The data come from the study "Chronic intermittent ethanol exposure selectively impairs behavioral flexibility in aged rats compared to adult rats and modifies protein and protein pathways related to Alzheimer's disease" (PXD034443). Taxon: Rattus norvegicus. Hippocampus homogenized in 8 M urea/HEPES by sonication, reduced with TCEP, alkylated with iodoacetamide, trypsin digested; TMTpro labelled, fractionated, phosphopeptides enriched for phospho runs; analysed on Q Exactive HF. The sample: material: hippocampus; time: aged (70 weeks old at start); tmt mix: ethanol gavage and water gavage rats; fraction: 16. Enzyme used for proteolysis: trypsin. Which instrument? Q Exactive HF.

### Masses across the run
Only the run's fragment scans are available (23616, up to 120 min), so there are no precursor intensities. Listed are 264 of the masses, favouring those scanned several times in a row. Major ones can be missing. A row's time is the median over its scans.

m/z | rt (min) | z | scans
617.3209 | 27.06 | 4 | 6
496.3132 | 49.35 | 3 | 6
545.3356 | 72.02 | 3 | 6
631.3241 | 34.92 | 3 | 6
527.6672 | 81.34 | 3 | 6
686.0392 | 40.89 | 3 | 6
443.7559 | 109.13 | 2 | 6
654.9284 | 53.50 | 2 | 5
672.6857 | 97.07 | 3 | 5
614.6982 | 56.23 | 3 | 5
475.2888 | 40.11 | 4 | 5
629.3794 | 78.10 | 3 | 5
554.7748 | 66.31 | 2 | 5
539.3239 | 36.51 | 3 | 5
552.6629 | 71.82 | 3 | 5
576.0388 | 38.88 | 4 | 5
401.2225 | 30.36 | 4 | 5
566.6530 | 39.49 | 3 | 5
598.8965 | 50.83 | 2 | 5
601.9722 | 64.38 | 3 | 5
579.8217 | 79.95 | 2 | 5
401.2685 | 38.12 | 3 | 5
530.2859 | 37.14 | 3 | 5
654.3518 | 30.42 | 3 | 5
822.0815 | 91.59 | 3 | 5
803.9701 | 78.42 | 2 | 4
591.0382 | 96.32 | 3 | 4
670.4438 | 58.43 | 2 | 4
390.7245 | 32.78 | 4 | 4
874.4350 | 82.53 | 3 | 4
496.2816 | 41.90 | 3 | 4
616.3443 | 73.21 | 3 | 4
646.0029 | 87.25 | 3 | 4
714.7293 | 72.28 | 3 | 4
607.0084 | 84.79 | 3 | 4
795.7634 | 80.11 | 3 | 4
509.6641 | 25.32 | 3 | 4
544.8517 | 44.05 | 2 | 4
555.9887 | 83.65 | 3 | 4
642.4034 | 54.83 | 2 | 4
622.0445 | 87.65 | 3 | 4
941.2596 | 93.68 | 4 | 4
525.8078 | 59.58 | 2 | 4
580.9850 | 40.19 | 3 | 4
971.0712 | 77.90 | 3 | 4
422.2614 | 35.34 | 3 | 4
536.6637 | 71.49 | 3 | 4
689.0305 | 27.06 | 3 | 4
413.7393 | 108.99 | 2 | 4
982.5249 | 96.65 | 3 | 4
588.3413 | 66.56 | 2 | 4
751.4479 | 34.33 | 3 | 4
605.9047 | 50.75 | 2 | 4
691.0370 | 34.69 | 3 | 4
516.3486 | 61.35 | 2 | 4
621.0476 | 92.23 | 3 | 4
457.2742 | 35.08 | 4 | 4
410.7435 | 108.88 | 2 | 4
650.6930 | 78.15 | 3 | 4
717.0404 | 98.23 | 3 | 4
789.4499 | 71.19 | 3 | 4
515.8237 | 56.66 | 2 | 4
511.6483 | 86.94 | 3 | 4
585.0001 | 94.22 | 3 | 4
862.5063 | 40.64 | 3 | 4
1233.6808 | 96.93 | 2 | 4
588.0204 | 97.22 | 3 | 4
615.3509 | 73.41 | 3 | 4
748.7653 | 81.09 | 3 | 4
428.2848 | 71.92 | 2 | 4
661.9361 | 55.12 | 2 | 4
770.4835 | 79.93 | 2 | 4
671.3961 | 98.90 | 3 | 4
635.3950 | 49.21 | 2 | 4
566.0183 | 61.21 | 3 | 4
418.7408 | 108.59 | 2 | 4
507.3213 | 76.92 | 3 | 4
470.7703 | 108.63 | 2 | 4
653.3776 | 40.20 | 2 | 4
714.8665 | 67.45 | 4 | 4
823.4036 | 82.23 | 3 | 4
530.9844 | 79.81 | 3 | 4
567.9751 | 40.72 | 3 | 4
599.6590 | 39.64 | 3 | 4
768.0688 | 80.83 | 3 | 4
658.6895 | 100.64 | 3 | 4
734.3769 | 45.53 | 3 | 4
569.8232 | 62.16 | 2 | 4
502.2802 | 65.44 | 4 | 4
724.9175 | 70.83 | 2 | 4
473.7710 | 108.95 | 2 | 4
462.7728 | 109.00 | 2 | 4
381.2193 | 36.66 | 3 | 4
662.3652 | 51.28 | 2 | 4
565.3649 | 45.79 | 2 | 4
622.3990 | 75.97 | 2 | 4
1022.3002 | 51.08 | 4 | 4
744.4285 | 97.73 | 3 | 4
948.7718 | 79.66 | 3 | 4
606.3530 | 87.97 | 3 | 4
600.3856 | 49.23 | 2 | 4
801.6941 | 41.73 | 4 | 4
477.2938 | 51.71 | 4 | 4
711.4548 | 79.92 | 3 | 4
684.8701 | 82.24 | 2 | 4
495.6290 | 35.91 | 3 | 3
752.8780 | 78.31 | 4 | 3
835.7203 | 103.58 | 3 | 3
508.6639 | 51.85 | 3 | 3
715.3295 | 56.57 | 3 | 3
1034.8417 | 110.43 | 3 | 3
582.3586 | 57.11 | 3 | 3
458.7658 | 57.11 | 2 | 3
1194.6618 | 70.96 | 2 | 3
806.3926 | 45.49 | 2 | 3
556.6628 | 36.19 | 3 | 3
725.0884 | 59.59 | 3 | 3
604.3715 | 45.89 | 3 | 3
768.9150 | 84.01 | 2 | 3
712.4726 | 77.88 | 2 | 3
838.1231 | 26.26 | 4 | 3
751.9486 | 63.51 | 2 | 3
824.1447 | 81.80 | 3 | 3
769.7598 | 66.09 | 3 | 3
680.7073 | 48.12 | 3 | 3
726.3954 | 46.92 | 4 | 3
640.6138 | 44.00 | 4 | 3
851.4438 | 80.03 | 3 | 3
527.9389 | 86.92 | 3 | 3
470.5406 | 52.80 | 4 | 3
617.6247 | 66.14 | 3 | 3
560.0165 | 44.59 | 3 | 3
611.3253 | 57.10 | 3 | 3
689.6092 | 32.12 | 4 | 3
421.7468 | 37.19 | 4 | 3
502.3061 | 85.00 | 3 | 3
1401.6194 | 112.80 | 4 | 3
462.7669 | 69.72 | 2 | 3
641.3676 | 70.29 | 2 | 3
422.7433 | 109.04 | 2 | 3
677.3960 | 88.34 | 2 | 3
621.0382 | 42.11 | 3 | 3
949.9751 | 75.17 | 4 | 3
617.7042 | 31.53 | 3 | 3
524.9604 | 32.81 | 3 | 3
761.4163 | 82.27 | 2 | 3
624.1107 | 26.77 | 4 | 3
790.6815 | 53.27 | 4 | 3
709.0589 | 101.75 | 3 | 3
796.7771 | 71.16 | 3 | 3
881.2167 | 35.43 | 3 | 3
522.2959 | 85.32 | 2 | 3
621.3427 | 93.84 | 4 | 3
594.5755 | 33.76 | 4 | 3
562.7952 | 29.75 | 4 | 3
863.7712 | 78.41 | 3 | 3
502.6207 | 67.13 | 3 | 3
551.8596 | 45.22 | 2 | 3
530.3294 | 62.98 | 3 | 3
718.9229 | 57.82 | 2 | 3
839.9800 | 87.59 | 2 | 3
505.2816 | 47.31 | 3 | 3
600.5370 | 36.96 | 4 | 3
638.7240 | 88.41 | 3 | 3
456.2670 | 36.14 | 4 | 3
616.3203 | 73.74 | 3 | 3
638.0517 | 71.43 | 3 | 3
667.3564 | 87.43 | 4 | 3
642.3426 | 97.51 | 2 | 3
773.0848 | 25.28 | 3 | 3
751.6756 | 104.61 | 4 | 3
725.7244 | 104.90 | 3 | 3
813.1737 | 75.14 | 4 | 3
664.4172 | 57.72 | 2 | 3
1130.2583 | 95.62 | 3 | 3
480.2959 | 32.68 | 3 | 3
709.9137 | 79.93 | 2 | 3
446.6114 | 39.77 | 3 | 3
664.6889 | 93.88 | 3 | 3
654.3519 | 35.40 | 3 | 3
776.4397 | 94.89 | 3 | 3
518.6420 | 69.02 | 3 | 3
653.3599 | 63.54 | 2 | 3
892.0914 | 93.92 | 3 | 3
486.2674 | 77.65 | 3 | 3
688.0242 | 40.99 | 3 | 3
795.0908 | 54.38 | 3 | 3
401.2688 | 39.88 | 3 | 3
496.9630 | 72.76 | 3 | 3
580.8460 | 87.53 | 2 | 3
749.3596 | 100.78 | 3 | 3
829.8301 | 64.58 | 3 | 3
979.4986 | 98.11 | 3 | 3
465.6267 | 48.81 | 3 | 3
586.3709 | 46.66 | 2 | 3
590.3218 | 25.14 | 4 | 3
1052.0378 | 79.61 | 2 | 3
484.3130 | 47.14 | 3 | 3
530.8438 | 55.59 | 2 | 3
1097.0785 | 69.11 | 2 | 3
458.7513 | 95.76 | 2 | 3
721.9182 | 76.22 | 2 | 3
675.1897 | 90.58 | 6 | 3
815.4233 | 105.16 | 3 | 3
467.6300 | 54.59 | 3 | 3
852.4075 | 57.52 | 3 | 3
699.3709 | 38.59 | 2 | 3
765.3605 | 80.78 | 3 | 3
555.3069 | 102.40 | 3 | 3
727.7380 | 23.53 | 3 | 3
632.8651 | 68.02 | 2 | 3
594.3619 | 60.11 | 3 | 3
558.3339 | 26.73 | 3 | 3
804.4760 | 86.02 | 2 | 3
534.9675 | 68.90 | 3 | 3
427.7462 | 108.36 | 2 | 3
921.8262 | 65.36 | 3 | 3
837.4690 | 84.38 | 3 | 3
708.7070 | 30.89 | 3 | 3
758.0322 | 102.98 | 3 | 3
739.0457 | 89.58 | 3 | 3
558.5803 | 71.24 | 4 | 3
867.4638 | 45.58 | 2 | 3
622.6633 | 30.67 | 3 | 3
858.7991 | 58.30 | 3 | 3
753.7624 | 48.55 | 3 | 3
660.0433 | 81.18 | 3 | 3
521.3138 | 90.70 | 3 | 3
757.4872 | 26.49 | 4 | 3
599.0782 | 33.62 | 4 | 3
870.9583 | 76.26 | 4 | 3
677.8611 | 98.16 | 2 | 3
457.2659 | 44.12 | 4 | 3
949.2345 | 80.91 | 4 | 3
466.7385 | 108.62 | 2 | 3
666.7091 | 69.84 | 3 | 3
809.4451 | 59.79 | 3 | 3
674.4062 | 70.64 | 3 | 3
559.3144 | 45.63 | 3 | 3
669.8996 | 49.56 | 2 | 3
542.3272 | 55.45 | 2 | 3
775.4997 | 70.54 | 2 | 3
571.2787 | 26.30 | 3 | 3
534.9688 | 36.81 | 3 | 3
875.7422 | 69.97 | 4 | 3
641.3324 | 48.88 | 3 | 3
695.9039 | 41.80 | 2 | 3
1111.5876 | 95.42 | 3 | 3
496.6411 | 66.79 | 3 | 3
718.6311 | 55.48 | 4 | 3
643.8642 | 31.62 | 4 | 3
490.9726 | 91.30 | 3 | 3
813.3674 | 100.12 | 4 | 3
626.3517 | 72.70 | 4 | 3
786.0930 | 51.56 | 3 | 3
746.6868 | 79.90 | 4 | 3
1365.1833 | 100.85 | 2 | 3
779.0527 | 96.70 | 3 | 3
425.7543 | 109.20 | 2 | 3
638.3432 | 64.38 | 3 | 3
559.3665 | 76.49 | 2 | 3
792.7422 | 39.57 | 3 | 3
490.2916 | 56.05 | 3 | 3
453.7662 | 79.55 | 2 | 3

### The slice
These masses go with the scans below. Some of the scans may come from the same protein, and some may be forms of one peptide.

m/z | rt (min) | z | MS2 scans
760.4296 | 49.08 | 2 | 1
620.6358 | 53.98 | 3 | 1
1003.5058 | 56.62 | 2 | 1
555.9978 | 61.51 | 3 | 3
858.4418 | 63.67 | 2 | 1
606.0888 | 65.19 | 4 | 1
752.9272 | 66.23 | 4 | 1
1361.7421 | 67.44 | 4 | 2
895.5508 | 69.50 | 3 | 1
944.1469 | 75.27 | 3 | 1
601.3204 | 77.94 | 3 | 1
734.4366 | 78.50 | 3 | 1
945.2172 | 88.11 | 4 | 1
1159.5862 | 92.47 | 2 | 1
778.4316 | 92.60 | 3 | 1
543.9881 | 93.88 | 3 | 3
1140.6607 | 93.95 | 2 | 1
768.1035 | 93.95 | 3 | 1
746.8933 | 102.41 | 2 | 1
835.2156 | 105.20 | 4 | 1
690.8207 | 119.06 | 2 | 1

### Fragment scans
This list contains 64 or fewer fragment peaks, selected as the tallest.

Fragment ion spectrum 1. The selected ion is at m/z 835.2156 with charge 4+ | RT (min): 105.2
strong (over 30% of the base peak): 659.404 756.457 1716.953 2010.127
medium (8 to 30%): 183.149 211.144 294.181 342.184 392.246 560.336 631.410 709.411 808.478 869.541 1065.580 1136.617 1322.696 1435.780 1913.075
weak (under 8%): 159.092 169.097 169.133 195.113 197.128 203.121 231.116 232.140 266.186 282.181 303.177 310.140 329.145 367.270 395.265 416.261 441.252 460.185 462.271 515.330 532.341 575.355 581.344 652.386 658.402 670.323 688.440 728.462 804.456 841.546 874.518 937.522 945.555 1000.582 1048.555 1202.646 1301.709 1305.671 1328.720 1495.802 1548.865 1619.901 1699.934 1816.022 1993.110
Fragment matches: y(2)+ +GR at 232.14; y(3)+ +A at 303.18; y(4)+ +L at 416.26; y(5)+ +V at 515.33; y(6)+ +H at 652.39; y(7)+ +G at 709.41; y(8)+ +V at 808.48; y(9)+ +E at 937.52; y(10)+ +Q at 1065.58; y(11)+ +A at 1136.62; y(12)+ +W at 1322.70; y(13)+ +L at 1435.78; y(14)+ +L at 1548.87; y(15)+ +A at 1619.90; y(16)+ +P at 1716.95; y(17)+ +V at 1816.02; y(18)+ +P at 1913.08; y(19)+ +P at 2010.13; b(1)+ +[+304.2071]-S at 392.25; b(3)+ +PA at 560.34; b(4)+ +V at 659.40; b(5)+ +P at 756.46; b(6)+ +I at 869.54; b(7)+ +M at 1000.58; b(10)+ +VND at 1328.72; y(10)-NH3+ at 1048.56; y(12)-NH3+ at 1305.67; y(16)-NH3+ at 1699.93; y(19)-NH3+ at 1993.11; a(3)+ at 532.34; a(4)+ at 631.41; a(5)+ at 728.46; a(6)+ at 841.55; int. PA at 169.10; int. VP-CO at 169.13; int. PI-CO at 183.15; int. PP at 195.11; int. VP at 197.13; int. MV-CO at 203.12; int. PI at 211.14; int. MV at 231.12; int. PAL at 282.18; int. PPV at 294.18; int. DPP at 310.14; int. VND at 329.15; int. PIM at 342.18; int. PALL at 395.27; int. VPIM at 441.25; int. MVND at 460.19; int. PPVPA at 462.27; int. PPVPAL at 575.36; int. PALLW at 581.34; int. PIMVND at 670.32; imm W at 159.09
Assignment: [+304.2071]-SPAVPIMVNDPPVPALLWAQEVGHVLAGR, 0.99
Source protein: Seipin (Bscl2, A0A8I5Y6M7)

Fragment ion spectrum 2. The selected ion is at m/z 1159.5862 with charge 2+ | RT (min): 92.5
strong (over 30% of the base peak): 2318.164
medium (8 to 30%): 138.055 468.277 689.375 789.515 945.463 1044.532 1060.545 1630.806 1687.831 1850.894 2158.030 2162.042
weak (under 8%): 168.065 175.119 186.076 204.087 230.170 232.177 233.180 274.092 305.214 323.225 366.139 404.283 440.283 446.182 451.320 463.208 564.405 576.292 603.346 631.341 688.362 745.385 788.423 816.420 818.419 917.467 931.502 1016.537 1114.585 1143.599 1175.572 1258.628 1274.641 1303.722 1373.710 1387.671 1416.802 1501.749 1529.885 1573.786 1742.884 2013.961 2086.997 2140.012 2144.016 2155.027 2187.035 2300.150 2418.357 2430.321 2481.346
Fragment matches: y(1)+ +R at 175.12; y(3)+ +C[+57.0215]Q at 463.21; y(4)+ +L at 576.29; y(5)+ +L at 689.38; y(6)+ +E at 818.42; y(7)+ +I at 931.50; y(8)+ +E at 1060.55; y(9)+ +D at 1175.57; y(10)+ +V at 1274.64; y(11)+ +V at 1373.71; y(13)+ +AE at 1573.79; y(14)+ +G at 1630.81; y(15)+ +G at 1687.83; y(16)+ +Y at 1850.89; b(1)+ +[+304.2071]-Y at 468.28; b(2)+ +Y at 631.34; b(3)+ +G at 688.36; b(4)+ +G at 745.39; b(5)+ +A at 816.42; b(6)+ +E at 945.46; b(7)+ +V at 1044.53; b(8)+ +V at 1143.60; b(9)+ +D at 1258.63; b(10)+ +E at 1387.67; b(13)+ +IEL at 1742.88; y(3)-NH3+ at 446.18; a(1)+ at 440.28; a(2)+ at 603.35; a(5)+ at 788.42; a(6)+ at 917.47; a(7)+ at 1016.54; prec+ at 2318.16; cleaved tag at 305.21
Assignment: [+304.2071]-YYGGAEVVDEIELLC[+57.0215]QR, 0.99
Source protein: Serine hydroxymethyltransferase (Shmt2, A6HQW0)

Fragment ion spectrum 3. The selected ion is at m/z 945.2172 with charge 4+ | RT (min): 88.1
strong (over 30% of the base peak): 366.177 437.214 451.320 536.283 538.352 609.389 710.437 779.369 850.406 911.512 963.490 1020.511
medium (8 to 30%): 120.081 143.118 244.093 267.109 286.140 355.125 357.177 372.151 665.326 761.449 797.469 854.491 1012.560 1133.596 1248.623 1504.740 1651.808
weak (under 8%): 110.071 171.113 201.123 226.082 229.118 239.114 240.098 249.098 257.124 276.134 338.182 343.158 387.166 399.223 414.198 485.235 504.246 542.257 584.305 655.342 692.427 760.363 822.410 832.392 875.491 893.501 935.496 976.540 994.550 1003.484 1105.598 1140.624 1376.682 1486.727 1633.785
Fragment matches: y(1)+ +K[+304.2071] at 451.32; y(2)+ +S at 538.35; y(3)+ +A at 609.39; y(4)+ +T at 710.44; y(5)+ +S at 797.47; y(6)+ +G at 854.49; y(7)+ +G at 911.51; y(8)+ +T at 1012.56; y(9)+ +Q at 1140.62; b(2)+ +[+42.0106]-SH at 267.11; b(3)+ +V at 366.18; b(4)+ +A at 437.21; b(5)+ +V at 536.28; b(6)+ +E at 665.33; b(7)+ +N at 779.37; b(8)+ +A at 850.41; b(9)+ +L at 963.49; b(10)+ +G at 1020.51; b(11)+ +L at 1133.60; b(12)+ +D at 1248.62; b(13)+ +Q at 1376.68; b(14)+ +Q at 1504.74; b(15)+ +F at 1651.81; y(4)-H2O+ at 692.43; y(7)-H2O+ at 893.50; y(8)-H2O+ at 994.55; b(2)-H2O+ at 249.10; b(8)-H2O+ at 832.39; b(10)-NH3+ at 1003.48; b(14)-H2O+ at 1486.73; b(15)-H2O+ at 1633.79; a(2)+ at 239.11; a(3)+ at 338.18; a(8)+ at 822.41; a(9)+ at 935.50; a(11)+ at 1105.60; int. VA-CO at 143.12; int. VA at 171.11; int. VE-CO at 201.12; int. EN-H2O at 226.08; int. VE at 229.12; int. EN at 244.09; int. QQ at 257.12; int. QF at 276.13; int. GLD at 286.14; int. LDQ at 357.18; int. DQQ at 372.15; int. VAVE at 399.22; int. AVEN at 414.20; int. LDQQ at 485.24; imm H at 110.07; imm F at 120.08
Assignment: [+42.0106]-SHVAVENALGLDQQFAGLDLNSSDNQTGGSTASK[+304.2071], 0.99
Source protein: RNA helicase (Ddx3x, D4ADE8)

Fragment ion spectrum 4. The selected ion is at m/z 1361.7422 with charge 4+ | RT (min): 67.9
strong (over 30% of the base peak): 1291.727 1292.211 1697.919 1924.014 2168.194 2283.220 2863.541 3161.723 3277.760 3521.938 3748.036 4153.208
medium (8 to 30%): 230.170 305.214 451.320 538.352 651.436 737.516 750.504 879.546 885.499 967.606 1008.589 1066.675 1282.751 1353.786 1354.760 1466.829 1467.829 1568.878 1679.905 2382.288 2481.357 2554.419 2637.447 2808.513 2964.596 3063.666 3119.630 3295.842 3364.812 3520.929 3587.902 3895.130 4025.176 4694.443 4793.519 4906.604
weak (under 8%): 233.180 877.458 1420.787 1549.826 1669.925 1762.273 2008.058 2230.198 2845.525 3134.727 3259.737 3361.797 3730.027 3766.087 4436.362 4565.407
Fragment matches: y(1)+ +K[+304.2071] at 451.32; y(2)+ +S at 538.35; y(3)+ +L at 651.44; y(4)+ +V at 750.50; y(5)+ +E at 879.55; y(6)+ +E at 1008.59; y(10)+ at 1420.79; y(11)+ +E at 1549.83; y(14)+ +GK[+304.2071]E at 2168.19; y(24)+ at 3520.93; b(1)+ +[+304.2071]-K[+304.2071] at 737.52; b(3)+ +TE at 967.61; b(4)+ +V at 1066.68; b(6)+ +SE at 1282.75; b(7)+ +A at 1353.79; b(8)+ +N at 1467.83; b(9)+ +T at 1568.88; b(10)+ +E at 1697.92; b(12)+ +PE at 1924.01; b(17)+ at 2808.51; b(19)+ +GV at 2964.60; b(20)+ +V at 3063.67; b(24)+ at 3766.09; b(25)+ +E at 3895.13; b(27)+ +EE at 4153.21; b(30)+ +PSV at 4436.36; b(31)+ +E at 4565.41; b(31)++ at 2283.22; b(32)+ +E at 4694.44; b(33)+ +V at 4793.52; b(34)+ +L at 4906.60; y(21)-NH3+ at 2845.53; y(26)-NH3+ at 3730.03; y(33)-H2O++ at 2230.20; b(10)-H2O+ at 1679.91; b(22)-NH3+ at 3259.74; a(10)+ at 1669.93; int. PEPEK[+304.2071] at 885.50; cleaved tag at 305.21
Assignment: [+304.2071]-K[+304.2071]TEVSEANTEPEPEK[+304.2071]PEGVVVNGK[+304.2071]EEEPSVEEVLSK[+304.2071], 0.99
Source protein: a variant or close relative of Beta-adducin (Add2, Q05764)

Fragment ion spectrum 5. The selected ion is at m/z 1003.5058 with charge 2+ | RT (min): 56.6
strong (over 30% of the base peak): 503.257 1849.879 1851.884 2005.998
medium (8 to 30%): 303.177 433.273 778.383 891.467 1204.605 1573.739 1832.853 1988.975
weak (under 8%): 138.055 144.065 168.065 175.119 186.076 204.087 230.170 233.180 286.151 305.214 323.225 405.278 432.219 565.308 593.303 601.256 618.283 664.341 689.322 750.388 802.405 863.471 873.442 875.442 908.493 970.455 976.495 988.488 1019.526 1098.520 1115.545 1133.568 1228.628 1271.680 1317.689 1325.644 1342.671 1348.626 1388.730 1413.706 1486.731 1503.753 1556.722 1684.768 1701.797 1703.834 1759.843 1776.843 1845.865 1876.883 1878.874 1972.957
Fragment matches: y(1)+ +R at 175.12; y(2)+ +Q at 303.18; y(3)+ +E at 432.22; y(4)+ +A at 503.26; y(5)+ +D at 618.28; y(6)+ +A at 689.32; y(7)+ +I at 802.41; y(8)+ +A at 873.44; y(10)+ +QN at 1115.55; y(11)+ +L at 1228.63; y(12)+ +N at 1342.67; y(13)+ +A at 1413.71; y(14)+ +C[+57.0215] at 1573.74; b(1)+ +[+304.2071]-Q at 433.27; b(2)+ +C[+57.0215] at 593.30; b(3)+ +A at 664.34; b(4)+ +N at 778.38; b(5)+ +L at 891.47; b(6)+ +Q at 1019.53; b(7)+ +N at 1133.57; b(8)+ +A at 1204.61; b(9)+ +I at 1317.69; b(10)+ +A at 1388.73; b(11)+ +D at 1503.75; b(13)+ +AE at 1703.83; y(2)-NH3+ at 286.15; y(5)-NH3+ at 601.26; y(9)-NH3+ at 970.46; y(10)-NH3+ at 1098.52; y(12)-NH3+ at 1325.64; y(14)-NH3+ at 1556.72; b(11)-NH3+ at 1486.73; a(1)+ at 405.28; a(2)+ at 565.31; a(4)+ at 750.39; a(5)+ at 863.47; prec+ at 2006.00; cleaved tag at 305.21
Assignment: [+304.2071]-QC[+57.0215]ANLQNAIADAEQR, 0.99
Source protein: Keratin, type II cytoskeletal 5 (KRT5, P13647, Homo sapiens) (or a close relative), a common contaminant

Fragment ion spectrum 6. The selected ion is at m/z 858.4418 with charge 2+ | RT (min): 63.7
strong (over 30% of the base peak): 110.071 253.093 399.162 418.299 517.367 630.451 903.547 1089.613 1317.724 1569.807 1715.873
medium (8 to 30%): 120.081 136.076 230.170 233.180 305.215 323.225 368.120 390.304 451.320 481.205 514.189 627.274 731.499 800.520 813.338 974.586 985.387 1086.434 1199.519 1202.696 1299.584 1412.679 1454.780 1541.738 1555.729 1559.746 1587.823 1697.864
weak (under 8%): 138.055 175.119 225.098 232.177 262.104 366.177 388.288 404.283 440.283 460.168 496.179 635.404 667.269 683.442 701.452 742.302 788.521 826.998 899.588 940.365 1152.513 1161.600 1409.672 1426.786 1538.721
Fragment matches: y(2)+ +DQ at 262.10; y(3)+ +H at 399.16; y(4)+ +D at 514.19; y(5)+ +I at 627.27; y(6)+ +D at 742.30; y(7)+ +A at 813.34; y(9)+ +GD at 985.39; y(10)+ +T at 1086.43; y(11)+ +I at 1199.52; b(1)+ +[+304.2071]-I at 418.30; b(2)+ +V at 517.37; b(3)+ +I at 630.45; b(4)+ +T at 731.50; b(5)+ +G at 788.52; b(6)+ +D at 903.55; b(7)+ +A at 974.59; b(8)+ +D at 1089.61; b(9)+ +I at 1202.70; b(10)+ +D at 1317.72; b(11)+ +H at 1454.78; b(12)+ +D at 1569.81; y(4)-H2O+ at 496.18; a(1)+ at 390.30; a(11)+ at 1426.79; prec+ at 1715.87; int. DH-CO at 225.10; int. DH at 253.09; int. IDH at 366.18; int. DHD at 368.12; int. DIDH at 481.21; imm H at 110.07; cleaved tag at 305.22
Assignment: [+304.2071]-IVITGDADIDHDQ, 0.99
Source protein: Erythrocyte membrane protein band 4.1-like 3 (Epb41l3, A6KF70)

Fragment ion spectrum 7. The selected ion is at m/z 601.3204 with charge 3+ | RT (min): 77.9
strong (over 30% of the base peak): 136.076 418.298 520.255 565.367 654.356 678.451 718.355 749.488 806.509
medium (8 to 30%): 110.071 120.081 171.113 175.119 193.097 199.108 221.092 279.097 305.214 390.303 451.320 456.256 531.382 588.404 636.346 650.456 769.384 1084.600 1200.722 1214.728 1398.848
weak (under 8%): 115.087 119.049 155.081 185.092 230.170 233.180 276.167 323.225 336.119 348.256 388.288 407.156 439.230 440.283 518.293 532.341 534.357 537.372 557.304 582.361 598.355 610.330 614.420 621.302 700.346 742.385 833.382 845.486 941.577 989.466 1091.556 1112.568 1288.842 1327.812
Fragment matches: y(1)+ +R at 175.12; y(4)+ +PTM[+15.9949] at 520.26; y(5)+ +T at 621.30; y(6)+ +P at 718.36; y(7)+ +D at 833.38; b(1)+ +[+304.2071]-L at 418.30; b(2)+ +F at 565.37; b(3)+ +L at 678.45; b(4)+ +A at 749.49; b(5)+ +G at 806.51; b(7)+ +YD at 1084.60; y(4)-CH4SO+ at 456.26; y(5)-CH4SO+ at 557.30; y(6)-CH4SO+ at 654.36; y(6)-H2O+ at 700.35; y(7)-CH4SO+ at 769.38; y(9)-CH4SO+ at 989.47; a(1)+ at 390.30; a(2)+ at 537.37; a(3)+ at 650.46; int. PT-CO at 171.11; int. GY-CO at 193.10; int. PT at 199.11; int. GY at 221.09; int. YD at 279.10; int. GYD at 336.12; int. AGYD at 407.16; imm F at 120.08; imm Y at 136.08; cleaved tag at 305.21
Assignment: [+304.2071]-LFLAGYDPTPTM[+15.9949]R, 0.99
Source protein: Vacuolar protein sorting-associated protein 26A (Vps26a, Q6AY86)

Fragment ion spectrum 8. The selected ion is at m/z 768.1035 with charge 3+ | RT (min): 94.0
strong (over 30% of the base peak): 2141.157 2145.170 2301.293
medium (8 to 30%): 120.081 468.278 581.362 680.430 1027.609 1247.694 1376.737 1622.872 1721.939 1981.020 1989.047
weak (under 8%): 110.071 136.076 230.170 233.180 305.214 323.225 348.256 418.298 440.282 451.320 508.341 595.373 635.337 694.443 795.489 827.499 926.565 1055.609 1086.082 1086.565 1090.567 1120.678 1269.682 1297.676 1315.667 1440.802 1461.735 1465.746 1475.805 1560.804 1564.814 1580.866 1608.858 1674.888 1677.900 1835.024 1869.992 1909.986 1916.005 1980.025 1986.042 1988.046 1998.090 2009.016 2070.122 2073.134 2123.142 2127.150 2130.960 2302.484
Fragment matches: no assignments
Assignment: not identified

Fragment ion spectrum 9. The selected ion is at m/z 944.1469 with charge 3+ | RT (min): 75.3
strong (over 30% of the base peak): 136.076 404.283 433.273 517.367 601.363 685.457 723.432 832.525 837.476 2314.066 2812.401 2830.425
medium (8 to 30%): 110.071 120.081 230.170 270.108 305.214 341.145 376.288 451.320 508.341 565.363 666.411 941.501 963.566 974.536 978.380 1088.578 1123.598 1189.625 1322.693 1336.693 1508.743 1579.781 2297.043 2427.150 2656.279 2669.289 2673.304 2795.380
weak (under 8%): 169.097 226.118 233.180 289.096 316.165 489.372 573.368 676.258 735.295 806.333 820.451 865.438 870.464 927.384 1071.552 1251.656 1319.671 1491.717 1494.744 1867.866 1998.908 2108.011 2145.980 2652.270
Fragment matches: y(1)+ +K[+304.2071] at 451.32; y(2)+ +G at 508.34; y(3)+ +G at 565.36; y(4)+ +T at 666.41; y(5)+ +G at 723.43; y(6)+ +N at 837.48; y(7)+ +H at 974.54; y(8)+ +N at 1088.58; y(9)+ +T at 1189.63; y(10)+ +F at 1336.69; y(12)+ +GD at 1508.74; y(13)+ +A at 1579.78; y(15)+ +C[+57.0215]Q at 1867.87; y(16)+ +M at 1998.91; y(17)+ +F at 2145.98; y(19)+ +PA at 2314.07; y(20)+ +I at 2427.15; b(1)+ +[+304.2071]-V at 404.28; b(2)+ +I at 517.37; b(4)+ +PA at 685.46; b(5)+ +F at 832.53; b(6)+ +M at 963.57; b(7)+ +C[+57.0215] at 1123.60; b(8)+ +Q at 1251.66; b(9)+ +A at 1322.69; b(11)+ +GD at 1494.74; b(16)+ at 2108.01; y(6)-NH3+ at 820.45; y(8)-NH3+ at 1071.55; y(10)-NH3+ at 1319.67; y(12)-NH3+ at 1491.72; y(19)-NH3+ at 2297.04; a(1)+ at 376.29; a(2)+ at 489.37; prec+ at 2830.43; int. PA at 169.10; int. C[+57.0215]Q at 289.10; int. PAF at 316.17; int. PAFMC[+57.0215]Q at 735.30; imm H at 110.07; imm F at 120.08; cleaved tag at 305.21
Assignment: [+304.2071]-VIPAFMC[+57.0215]QAGDFTNHNGTGGK[+304.2071], 0.99
Source protein: Peptidyl-prolyl cis-trans isomerase F, mitochondrial (Ppif, P29117)

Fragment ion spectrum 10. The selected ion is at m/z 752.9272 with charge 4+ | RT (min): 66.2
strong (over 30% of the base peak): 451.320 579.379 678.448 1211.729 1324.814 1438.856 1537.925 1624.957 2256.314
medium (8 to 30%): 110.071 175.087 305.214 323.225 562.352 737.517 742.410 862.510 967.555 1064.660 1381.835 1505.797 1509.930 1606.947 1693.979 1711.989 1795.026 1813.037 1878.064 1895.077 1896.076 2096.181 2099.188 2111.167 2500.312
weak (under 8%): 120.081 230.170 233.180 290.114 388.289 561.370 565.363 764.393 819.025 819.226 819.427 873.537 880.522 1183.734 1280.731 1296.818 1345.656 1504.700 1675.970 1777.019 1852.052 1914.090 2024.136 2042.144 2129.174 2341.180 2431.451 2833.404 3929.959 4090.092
Fragment matches: y(1)+ +K[+304.2071] at 451.32; y(2)+ +Q at 579.38; y(3)+ +V at 678.45; y(4)+ +W[+15.9949] at 880.52; y(5)+ +S at 967.56; b(1)+ +[+304.2071]-K[+304.2071] at 737.52; b(4)+ +PTE at 1064.66; b(5)+ +F at 1211.73; b(6)+ +I at 1324.81; b(7)+ +G at 1381.84; b(8)+ +G at 1438.86; b(9)+ +V at 1537.93; b(10)+ +S at 1624.96; b(11)+ +S at 1711.99; b(12)+ +T at 1813.04; b(13)+ +T at 1914.09; b(14)+ +Q at 2042.14; b(15)+ +S at 2129.17; y(2)-H2O+ at 561.37; y(2)-NH3+ at 562.35; y(4)-H2O+ at 862.51; b(10)-H2O+ at 1606.95; b(11)-H2O+ at 1693.98; b(12)-H2O+ at 1795.03; b(13)-H2O+ at 1896.08; b(14)-H2O+ at 2024.14; b(15)-H2O+ at 2111.17; a(5)+ at 1183.73; a(6)+ at 1296.82; a(9)+ at 1509.93; int. SW[+15.9949] at 290.11; imm F at 120.08; cleaved tag at 305.21
Assignment: [+304.2071]-K[+304.2071]PTEFIGGVSSTTQSW[+15.9949]VQK[+304.2071], 0.90
Source protein: Erythrocyte membrane protein band 4.1-like 3 (Epb41l3, A6KF70)

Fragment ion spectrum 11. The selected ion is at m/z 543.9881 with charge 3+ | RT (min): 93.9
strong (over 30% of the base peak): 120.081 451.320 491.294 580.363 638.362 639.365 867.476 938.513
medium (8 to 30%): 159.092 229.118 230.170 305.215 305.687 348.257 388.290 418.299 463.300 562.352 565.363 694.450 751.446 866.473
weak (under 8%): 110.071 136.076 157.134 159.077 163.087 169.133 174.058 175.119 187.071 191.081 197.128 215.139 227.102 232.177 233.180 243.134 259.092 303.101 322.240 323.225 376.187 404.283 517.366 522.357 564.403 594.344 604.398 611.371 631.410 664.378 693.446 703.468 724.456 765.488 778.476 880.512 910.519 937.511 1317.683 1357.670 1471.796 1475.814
Fragment matches: y(1)+ +K[+304.2071] at 451.32; y(2)+ +E at 580.36; y(3)+ +L at 693.45; b(1)+ +[+304.2071]-W at 491.29; b(2)+ +F at 638.36; b(3)+ +L at 751.45; b(4)+ +D at 866.47; b(5)+ +A at 937.51; y(2)-H2O+ at 562.35; a(1)+ at 463.30; int. DA-CO at 159.08; int. DA at 187.07; int. LE-CO at 215.14; int. LD at 229.12; int. LE at 243.13; int. FLD at 376.19; imm F at 120.08; imm W at 159.09; cleaved tag at 305.22
Assignment: [+304.2071]-WFLDALEK[+304.2071], 0.99
Source protein: CDC16 cell division cycle 16 homolog (S. cerevisiae) (Cdc16, Q4V884)

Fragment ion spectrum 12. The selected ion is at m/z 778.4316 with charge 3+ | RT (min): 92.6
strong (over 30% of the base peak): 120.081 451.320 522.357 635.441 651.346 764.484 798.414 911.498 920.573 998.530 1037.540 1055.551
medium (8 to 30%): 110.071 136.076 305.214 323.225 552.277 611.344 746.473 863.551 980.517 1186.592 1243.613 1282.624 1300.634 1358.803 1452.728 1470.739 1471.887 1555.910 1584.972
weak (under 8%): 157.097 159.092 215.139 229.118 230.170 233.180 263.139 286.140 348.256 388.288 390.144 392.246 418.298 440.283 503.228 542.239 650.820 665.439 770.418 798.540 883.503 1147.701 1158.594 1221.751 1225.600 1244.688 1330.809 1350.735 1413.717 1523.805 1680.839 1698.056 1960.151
Fragment matches: y(1)+ +K[+304.2071] at 451.32; y(2)+ +A at 522.36; y(3)+ +I at 635.44; y(4)+ +E at 764.48; y(5)+ +V at 863.55; y(6)+ +G at 920.57; y(9)+ +GGL at 1147.70; b(1)+ +[+304.2071]-S at 392.25; b(2)+ +C[+57.0215] at 552.28; b(3)+ +V at 651.35; b(4)+ +F at 798.41; b(5)+ +L at 911.50; b(6)+ +S at 998.53; b(7)+ +G at 1055.55; b(8)+ +M at 1186.59; b(9)+ +G at 1243.61; b(10)+ +G at 1300.63; b(11)+ +L at 1413.72; b(12)+ +G at 1470.74; y(4)-H2O+ at 746.47; b(6)-H2O+ at 980.52; b(7)-H2O+ at 1037.54; b(9)-H2O+ at 1225.60; b(10)-H2O+ at 1282.62; b(12)-H2O+ at 1452.73; b(14)-H2O+ at 1680.84; a(4)+ at 770.42; a(5)+ at 883.50; a(8)+ at 1158.59; int. GV at 157.10; int. VE at 229.12; int. GVE at 286.14; imm F at 120.08; cleaved tag at 305.21
Assignment: [+304.2071]-SC[+57.0215]VFLSGMGGLGVEIAK[+304.2071], 0.99
Source protein: Ubiquitin-like modifier activating enzyme 6 (Uba6, A0ABK0LTY5)

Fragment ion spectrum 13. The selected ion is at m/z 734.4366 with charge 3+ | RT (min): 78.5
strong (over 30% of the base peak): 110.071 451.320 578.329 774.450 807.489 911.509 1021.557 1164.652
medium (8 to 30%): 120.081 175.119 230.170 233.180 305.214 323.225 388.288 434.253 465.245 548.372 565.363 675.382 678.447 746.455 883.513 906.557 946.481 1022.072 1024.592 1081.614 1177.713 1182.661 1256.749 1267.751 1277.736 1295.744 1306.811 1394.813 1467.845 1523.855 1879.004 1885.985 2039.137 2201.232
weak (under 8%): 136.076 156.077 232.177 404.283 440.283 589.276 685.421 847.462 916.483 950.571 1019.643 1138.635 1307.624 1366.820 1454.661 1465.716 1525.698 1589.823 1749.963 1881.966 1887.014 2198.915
Fragment matches: y(1)+ +K[+304.2071] at 451.32; y(2)+ +N at 565.36; y(3)+ +L at 678.45; y(4)+ +E at 807.49; y(5)+ +V at 906.56; y(6)+ +L at 1019.64; y(8)+ +GT at 1177.71; b(1)+ +[+304.2071]-C[+57.0215] at 465.25; b(2)+ +L at 578.33; b(3)+ +P at 675.38; b(4)+ +V at 774.45; b(5)+ +H at 911.51; b(6)+ +I at 1024.59; b(7)+ +G at 1081.61; b(8)+ +T at 1182.66; b(9)+ +L at 1295.74; b(10)+ +V at 1394.81; b(11)+ +E at 1523.86; b(8)-H2O+ at 1164.65; b(9)-H2O+ at 1277.74; a(4)+ at 746.46; a(5)+ at 883.51; a(9)+ at 1267.75; a(10)+ at 1366.82; imm H at 110.07; cleaved tag at 305.21
Assignment: [+304.2071]-C[+57.0215]LPVHIGTLVELNK[+304.2071], 0.99
Source protein: CDC16 cell division cycle 16 homolog (S. cerevisiae) (Cdc16, Q4V884)

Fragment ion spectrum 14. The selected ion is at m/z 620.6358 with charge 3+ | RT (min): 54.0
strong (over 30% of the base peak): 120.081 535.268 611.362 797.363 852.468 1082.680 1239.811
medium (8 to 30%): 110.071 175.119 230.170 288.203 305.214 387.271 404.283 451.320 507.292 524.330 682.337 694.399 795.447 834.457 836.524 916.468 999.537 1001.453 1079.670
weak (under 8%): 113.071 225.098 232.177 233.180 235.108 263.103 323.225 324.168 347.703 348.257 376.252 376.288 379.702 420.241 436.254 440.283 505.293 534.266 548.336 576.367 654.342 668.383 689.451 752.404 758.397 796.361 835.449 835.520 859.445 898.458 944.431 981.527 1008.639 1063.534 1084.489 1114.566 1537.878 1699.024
Fragment matches: y(1)+ +R at 175.12; y(2)+ +I at 288.20; y(3)+ +V at 387.27; y(4)+ +H at 524.33; y(5)+ +S at 611.36; y(6)+ +M[+15.9949] at 758.40; y(6)++ at 379.70; y(7)+ +T at 859.45; y(8)+ +G at 916.47; y(9)+ +F at 1063.53; b(1)+ +[+304.2071]-D at 420.24; b(2)+ +D at 535.27; b(3)+ +F at 682.34; b(4)+ +D at 797.36; b(5)+ +F at 944.43; b(6)+ +G at 1001.45; y(6)-CH4SO+ at 694.40; y(6)-CH4SO++ at 347.70; y(7)-CH4SO+ at 795.45; y(8)-CH4SO+ at 852.47; y(8)-H2O+ at 898.46; y(9)-CH4SO+ at 999.54; y(10)-CH4SO+ at 1114.57; b(7)-H2O+ at 1084.49; a(3)+ at 654.34; int. SH at 225.10; int. DF-CO at 235.11; int. DF at 263.10; int. SHV at 324.17; imm H at 110.07; imm F at 120.08; cleaved tag at 305.21
Assignment: [+304.2071]-DDFDFGTM[+15.9949]SHVIR, 0.99
Source protein: proton-translocating NAD(P)(+) transhydrogenase (Nnt, A0A8I6A0P0)

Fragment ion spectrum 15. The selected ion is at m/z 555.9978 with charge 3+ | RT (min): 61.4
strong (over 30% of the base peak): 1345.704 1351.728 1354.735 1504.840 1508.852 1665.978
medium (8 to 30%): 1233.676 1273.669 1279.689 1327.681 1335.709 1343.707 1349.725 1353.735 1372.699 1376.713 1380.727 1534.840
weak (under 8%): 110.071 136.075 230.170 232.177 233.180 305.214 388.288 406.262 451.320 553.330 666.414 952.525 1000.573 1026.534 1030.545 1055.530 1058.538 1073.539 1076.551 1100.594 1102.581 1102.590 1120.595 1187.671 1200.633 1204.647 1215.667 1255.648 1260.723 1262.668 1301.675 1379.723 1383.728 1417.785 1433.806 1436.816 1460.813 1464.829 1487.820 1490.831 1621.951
Fragment matches: no assignments
Assignment: unassigned

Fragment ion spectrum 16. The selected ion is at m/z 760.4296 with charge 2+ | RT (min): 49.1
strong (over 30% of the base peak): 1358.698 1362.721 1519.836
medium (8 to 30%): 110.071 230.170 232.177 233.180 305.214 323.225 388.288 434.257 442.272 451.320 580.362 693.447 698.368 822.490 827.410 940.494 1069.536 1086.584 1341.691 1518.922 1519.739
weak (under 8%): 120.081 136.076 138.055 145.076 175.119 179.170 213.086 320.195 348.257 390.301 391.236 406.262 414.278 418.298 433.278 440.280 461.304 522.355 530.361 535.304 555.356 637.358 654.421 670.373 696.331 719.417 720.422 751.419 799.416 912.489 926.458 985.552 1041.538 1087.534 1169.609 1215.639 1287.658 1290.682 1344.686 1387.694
Fragment matches: y(1)+ +K[+304.2071] at 451.32; y(2)+ +E at 580.36; y(3)+ +L at 693.45; y(4)+ +E at 822.49; y(5)+ +Y at 985.55; b(1)+ +[+304.2071]-E at 434.26; b(2)+ +T at 535.30; b(3)+ +Y at 698.37; b(4)+ +E at 827.41; b(5)+ +L at 940.49; b(6)+ +E at 1069.54; a(1)+ at 406.26; a(3)+ at 670.37; a(4)+ at 799.42; a(6)+ at 1041.54; prec-H2O++ at 751.42; imm Y at 136.08; cleaved tag at 305.21
Assignment: [+304.2071]-ETYELEK[+304.2071], 0.99
Source protein: Mitochondrial assembly of ribosomal large subunit 1 (Malsu1, D3ZZ37)

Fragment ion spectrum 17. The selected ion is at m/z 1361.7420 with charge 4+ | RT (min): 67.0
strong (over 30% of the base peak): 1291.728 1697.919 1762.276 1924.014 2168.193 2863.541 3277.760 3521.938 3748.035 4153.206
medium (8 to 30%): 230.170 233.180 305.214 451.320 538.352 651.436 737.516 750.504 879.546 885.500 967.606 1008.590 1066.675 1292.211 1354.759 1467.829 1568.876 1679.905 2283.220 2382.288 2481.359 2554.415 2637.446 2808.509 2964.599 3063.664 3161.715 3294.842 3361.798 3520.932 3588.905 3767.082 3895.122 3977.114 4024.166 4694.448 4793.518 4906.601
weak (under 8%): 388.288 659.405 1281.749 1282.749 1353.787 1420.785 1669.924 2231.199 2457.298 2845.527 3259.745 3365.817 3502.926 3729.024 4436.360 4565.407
Same precursor as scan 4. Shared peaks include scan 4's y(2)+, y(3)+, y(4)+, y(5)+, y(6)+, y(10)+, y(14)+ and y(24)+.
Fragment matches: y(1)+ +K[+304.2071] at 451.32; y(2)+ +S at 538.35; y(3)+ +L at 651.44; y(4)+ +V at 750.50; y(5)+ +E at 879.55; y(6)+ +E at 1008.59; y(10)+ at 1420.79; y(14)+ at 2168.19; y(22)+ at 3294.84; y(24)+ +PE at 3520.93; y(28)+ at 3977.11; b(1)+ +[+304.2071]-K[+304.2071] at 737.52; b(3)+ +TE at 967.61; b(4)+ +V at 1066.68; b(6)+ +SE at 1282.75; b(7)+ +A at 1353.79; b(8)+ +N at 1467.83; b(9)+ +T at 1568.88; b(10)+ +E at 1697.92; b(12)+ +PE at 1924.01; b(17)+ at 2808.51; b(19)+ +GV at 2964.60; b(20)+ +V at 3063.66; b(25)+ at 3895.12; b(26)+ +E at 4024.17; b(27)+ +E at 4153.21; b(30)+ +PSV at 4436.36; b(31)+ +E at 4565.41; b(31)++ at 2283.22; b(32)+ +E at 4694.45; b(33)+ +V at 4793.52; b(34)+ +L at 4906.60; y(21)-NH3+ at 2845.53; y(24)-H2O+ at 3502.93; y(26)-H2O+ at 3729.02; b(10)-H2O+ at 1679.91; b(22)-NH3+ at 3259.75; a(10)+ at 1669.92; int. PEK[+304.2071] at 659.41; int. PEPEK[+304.2071] at 885.50; cleaved tag at 305.21
Assignment: [+304.2071]-K[+304.2071]TEVSEANTEPEPEK[+304.2071]PEGVVVNGK[+304.2071]EEEPSVEEVLSK[+304.2071], 0.99
Source protein: a variant or close relative of Beta-adducin (Add2, Q05764)

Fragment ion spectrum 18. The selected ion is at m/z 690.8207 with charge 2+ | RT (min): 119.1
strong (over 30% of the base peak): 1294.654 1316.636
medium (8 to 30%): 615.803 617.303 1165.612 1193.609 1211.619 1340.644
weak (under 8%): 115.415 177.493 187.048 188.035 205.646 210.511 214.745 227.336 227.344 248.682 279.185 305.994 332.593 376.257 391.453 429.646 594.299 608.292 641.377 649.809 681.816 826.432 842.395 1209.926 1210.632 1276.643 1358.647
Fragment matches: no assignments
Assignment: no peptide assigned

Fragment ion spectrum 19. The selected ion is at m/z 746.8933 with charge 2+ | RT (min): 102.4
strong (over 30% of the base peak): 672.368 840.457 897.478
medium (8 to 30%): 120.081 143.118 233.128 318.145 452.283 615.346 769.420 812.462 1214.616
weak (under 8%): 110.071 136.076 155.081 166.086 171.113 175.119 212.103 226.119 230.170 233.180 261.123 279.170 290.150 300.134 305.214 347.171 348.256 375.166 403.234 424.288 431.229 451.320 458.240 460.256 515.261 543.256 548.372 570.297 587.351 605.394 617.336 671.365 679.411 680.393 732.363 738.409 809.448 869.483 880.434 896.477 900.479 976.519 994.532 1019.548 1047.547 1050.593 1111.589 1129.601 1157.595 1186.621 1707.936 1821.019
Fragment matches: y(1)+ +F at 166.09; y(2)+ +I at 279.17; b(1)+ +[+304.2071]-F at 452.28; b(2)+ +Y at 615.35; b(3)+ +G at 672.37; b(4)+ +P at 769.42; b(5)+ +A at 840.46; b(6)+ +G at 897.48; b(7)+ +P at 994.53; b(8)+ +Y at 1157.60; b(9)+ +G at 1214.62; b(7)-H2O+ at 976.52; a(1)+ at 424.29; a(2)+ at 587.35; a(5)+ at 812.46; a(6)+ at 869.48; a(8)+ at 1129.60; a(9)+ at 1186.62; int. GI-CO at 143.12; int. GP at 155.08; int. GI at 171.11; int. GPA at 226.12; int. PY-CO at 233.13; int. PY at 261.12; int. YGP at 318.15; int. GPYG at 375.17; int. PYGI at 431.23; int. PAGPYG at 543.26; imm F at 120.08; imm Y at 136.08; cleaved tag at 305.21
Assignment: [+304.2071]-FYGPAGPYGIF, 0.99
Source protein: Membrane-associated progesterone receptor component 2 (Pgrmc2, Q5XIU9)

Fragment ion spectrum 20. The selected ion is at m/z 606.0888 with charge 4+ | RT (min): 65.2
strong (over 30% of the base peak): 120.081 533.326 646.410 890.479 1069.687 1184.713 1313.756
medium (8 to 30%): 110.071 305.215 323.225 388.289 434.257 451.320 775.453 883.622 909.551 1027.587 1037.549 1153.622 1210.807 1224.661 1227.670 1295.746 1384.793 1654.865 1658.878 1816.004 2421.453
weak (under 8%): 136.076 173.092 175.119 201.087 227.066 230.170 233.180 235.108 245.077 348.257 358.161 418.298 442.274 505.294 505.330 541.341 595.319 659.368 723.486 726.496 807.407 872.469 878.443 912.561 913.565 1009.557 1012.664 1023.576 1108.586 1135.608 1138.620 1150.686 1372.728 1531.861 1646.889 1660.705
Fragment matches: y(1)+ +K[+304.2071] at 451.32; y(2)+ +K[+304.2071] at 883.62; y(3)+ +E at 1012.66; y(4)+ +G at 1069.69; y(5)+ +D at 1184.71; y(6)+ +E at 1313.76; y(7)+ +A at 1384.79; y(8)+ +F at 1531.86; y(9)+ +D at 1646.89; b(1)+ +[+304.2071]-E at 434.26; b(2)+ +V at 533.33; b(3)+ +L at 646.41; b(4)+ +E at 775.45; b(5)+ +D at 890.48; b(6)+ +F at 1037.55; b(7)+ +A at 1108.59; y(6)-H2O+ at 1295.75; b(5)-H2O+ at 872.47; a(2)+ at 505.33; a(6)+ at 1009.56; int. AE-CO at 173.09; int. AE at 201.09; int. ED-H2O at 227.07; int. ED at 245.08; int. LED at 358.16; imm F at 120.08; cleaved tag at 305.22
Assignment: [+304.2071]-EVLEDFAEDGEK[+304.2071]K[+304.2071], 0.99
Source protein: Dynamin-like GTPase OPA1, mitochondrial (Opa1, Q2TA68)

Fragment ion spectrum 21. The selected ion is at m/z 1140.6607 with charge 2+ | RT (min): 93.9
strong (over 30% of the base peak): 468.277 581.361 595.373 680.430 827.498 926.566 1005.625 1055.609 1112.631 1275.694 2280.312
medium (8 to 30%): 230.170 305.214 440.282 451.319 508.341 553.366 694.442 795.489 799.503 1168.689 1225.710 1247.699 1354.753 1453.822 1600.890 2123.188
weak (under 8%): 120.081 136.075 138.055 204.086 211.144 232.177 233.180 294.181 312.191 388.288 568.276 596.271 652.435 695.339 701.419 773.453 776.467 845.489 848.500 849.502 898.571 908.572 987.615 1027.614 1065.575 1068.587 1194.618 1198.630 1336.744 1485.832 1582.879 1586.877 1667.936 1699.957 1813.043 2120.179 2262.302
Fragment matches: y(1)+ +K[+304.2071] at 451.32; y(2)+ +G at 508.34; y(3)+ +S at 595.37; y(4)+ +V at 694.44; y(5)+ +T at 795.49; y(6)+ +L at 908.57; y(7)+ +P at 1005.63; y(8)+ +Y at 1168.69; y(9)+ +G at 1225.71; y(10)+ +E at 1354.75; y(11)+ +V at 1453.82; y(12)+ +F at 1600.89; y(13)+ +V at 1699.96; y(14)+ +I at 1813.04; b(1)+ +[+304.2071]-Y at 468.28; b(2)+ +I at 581.36; b(3)+ +V at 680.43; b(4)+ +F at 827.50; b(5)+ +V at 926.57; b(6)+ +E at 1055.61; b(7)+ +G at 1112.63; b(8)+ +Y at 1275.69; b(10)+ +PL at 1485.83; b(11)+ +T at 1586.88; y(7)-H2O+ at 987.62; y(10)-H2O+ at 1336.74; y(12)-H2O+ at 1582.88; b(12)-H2O+ at 1667.94; a(1)+ at 440.28; a(2)+ at 553.37; a(3)+ at 652.44; a(4)+ at 799.50; a(5)+ at 898.57; a(6)+ at 1027.61; a(8)+ at 1247.70; prec+ at 2280.31; int. PL at 211.14; int. PLT-H2O at 294.18; int. PLT at 312.19; imm F at 120.08; imm Y at 136.08; cleaved tag at 305.21
Assignment: [+304.2071]-YIVFVEGYPLTVSGK[+304.2071], 0.99
Source protein: Medium-chain acyl-CoA ligase ACSF2, mitochondrial (Acsf2, Q499N5)

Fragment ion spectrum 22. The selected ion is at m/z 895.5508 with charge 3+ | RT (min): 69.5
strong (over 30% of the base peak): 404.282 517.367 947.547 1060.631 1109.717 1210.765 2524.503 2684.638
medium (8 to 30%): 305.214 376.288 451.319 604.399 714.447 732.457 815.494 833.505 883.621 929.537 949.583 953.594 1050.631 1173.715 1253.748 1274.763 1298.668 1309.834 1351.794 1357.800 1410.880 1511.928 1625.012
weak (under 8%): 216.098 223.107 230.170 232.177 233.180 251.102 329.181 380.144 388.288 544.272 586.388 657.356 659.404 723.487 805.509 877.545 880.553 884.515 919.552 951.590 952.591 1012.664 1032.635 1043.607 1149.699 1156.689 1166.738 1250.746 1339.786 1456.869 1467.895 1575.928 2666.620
Fragment matches: y(1)+ +K[+304.2071] at 451.32; y(2)+ +K[+304.2071] at 883.62; y(3)+ +E at 1012.66; y(4)+ +P at 1109.72; y(5)+ +T at 1210.77; y(6)+ +V at 1309.83; y(7)+ +T at 1410.88; y(8)+ +T at 1511.93; y(9)+ +I at 1625.01; b(1)+ +[+304.2071]-V at 404.28; b(2)+ +I at 517.37; b(3)+ +S at 604.40; b(4)+ +Q at 732.46; b(5)+ +T at 833.51; b(6)+ +N at 947.55; b(7)+ +L at 1060.63; b(8)+ +I at 1173.72; b(9)+ +T at 1274.76; b(12)+ +TVT at 1575.93; b(3)-H2O+ at 586.39; b(4)-H2O+ at 714.45; b(5)-H2O+ at 815.49; b(6)-H2O+ at 929.54; b(7)-NH3+ at 1043.61; b(8)-NH3+ at 1156.69; b(10)-H2O+ at 1357.80; b(11)-H2O+ at 1456.87; a(1)+ at 376.29; a(5)+ at 805.51; a(6)+ at 919.55; a(7)+ at 1032.64; prec+ at 2684.64; int. SQ at 216.10; int. ISQ at 329.18; int. PEK[+304.2071] at 659.40; cleaved tag at 305.21
Assignment: [+304.2071]-VISQTNLITTVTPEK[+304.2071]K[+304.2071], 0.99
Source protein: Erythrocyte membrane protein band 4.1-like 3 (Epb41l3, A6KF70)

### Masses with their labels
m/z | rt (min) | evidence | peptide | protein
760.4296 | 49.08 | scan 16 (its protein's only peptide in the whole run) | [+304.2071]-ETYELEK[+304.2071] | Malsu1 (rests on one peptide)
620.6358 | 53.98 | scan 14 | [+304.2071]-DDFDFGTM[+15.9949]SHVIR | Nnt
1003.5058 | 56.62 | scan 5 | [+304.2071]-QC[+57.0215]ANLQNAIADAEQR | KRT5 of Homo sapiens (or a close relative), a contaminant
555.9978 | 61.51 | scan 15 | unassigned | -
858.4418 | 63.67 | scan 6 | [+304.2071]-IVITGDADIDHDQ | Epb41l3
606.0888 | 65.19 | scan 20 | [+304.2071]-EVLEDFAEDGEK[+304.2071]K[+304.2071] | Opa1
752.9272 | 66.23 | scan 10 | [+304.2071]-K[+304.2071]PTEFIGGVSSTTQSW[+15.9949]VQK[+304.2071] | Epb41l3
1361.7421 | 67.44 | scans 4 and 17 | [+304.2071]-K[+304.2071]TEVSEANTEPEPEK[+304.2071]PEGVVVNGK[+304.2071]EEEPSVEEVLSK[+304.2071] | a variant or close relative of Add2
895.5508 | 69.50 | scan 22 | [+304.2071]-VISQTNLITTVTPEK[+304.2071]K[+304.2071] | Epb41l3
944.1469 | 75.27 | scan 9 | [+304.2071]-VIPAFMC[+57.0215]QAGDFTNHNGTGGK[+304.2071] | Ppif
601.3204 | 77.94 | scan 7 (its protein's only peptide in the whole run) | [+304.2071]-LFLAGYDPTPTM[+15.9949]R | Vps26a (rests on one peptide)
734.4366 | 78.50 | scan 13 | [+304.2071]-C[+57.0215]LPVHIGTLVELNK[+304.2071] | Cdc16
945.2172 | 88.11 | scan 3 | [+42.0106]-SHVAVENALGLDQQFAGLDLNSSDNQTGGSTASK[+304.2071] | Ddx3x
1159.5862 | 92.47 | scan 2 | [+304.2071]-YYGGAEVVDEIELLC[+57.0215]QR | Shmt2
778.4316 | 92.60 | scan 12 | [+304.2071]-SC[+57.0215]VFLSGMGGLGVEIAK[+304.2071] | Uba6
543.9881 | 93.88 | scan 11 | [+304.2071]-WFLDALEK[+304.2071] | Cdc16
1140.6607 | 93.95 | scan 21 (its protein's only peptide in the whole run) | [+304.2071]-YIVFVEGYPLTVSGK[+304.2071] | Acsf2 (rests on one peptide)
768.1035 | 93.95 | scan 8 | unassigned | -
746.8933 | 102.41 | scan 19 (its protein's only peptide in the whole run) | [+304.2071]-FYGPAGPYGIF | Pgrmc2 (rests on one peptide)
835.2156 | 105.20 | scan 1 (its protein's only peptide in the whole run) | [+304.2071]-SPAVPIMVNDPPVPALLWAQEVGHVLAGR | Bscl2 (rests on one peptide)
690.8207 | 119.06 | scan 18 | unassigned | -

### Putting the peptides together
- Scans 6, 10 and 22: 3 peptides of Erythrocyte membrane protein band 4.1-like 3 (Epb41l3, A6KF70). These scans cover residues 479-494, 823-841 and 1057-1069 of its 1105 residues.
- Scans 11 and 13: 2 peptides of CDC16 cell division cycle 16 homolog (S. cerevisiae) (Cdc16, Q4V884). These scans cover residues 267-280 and 424-431 of its 620 residues.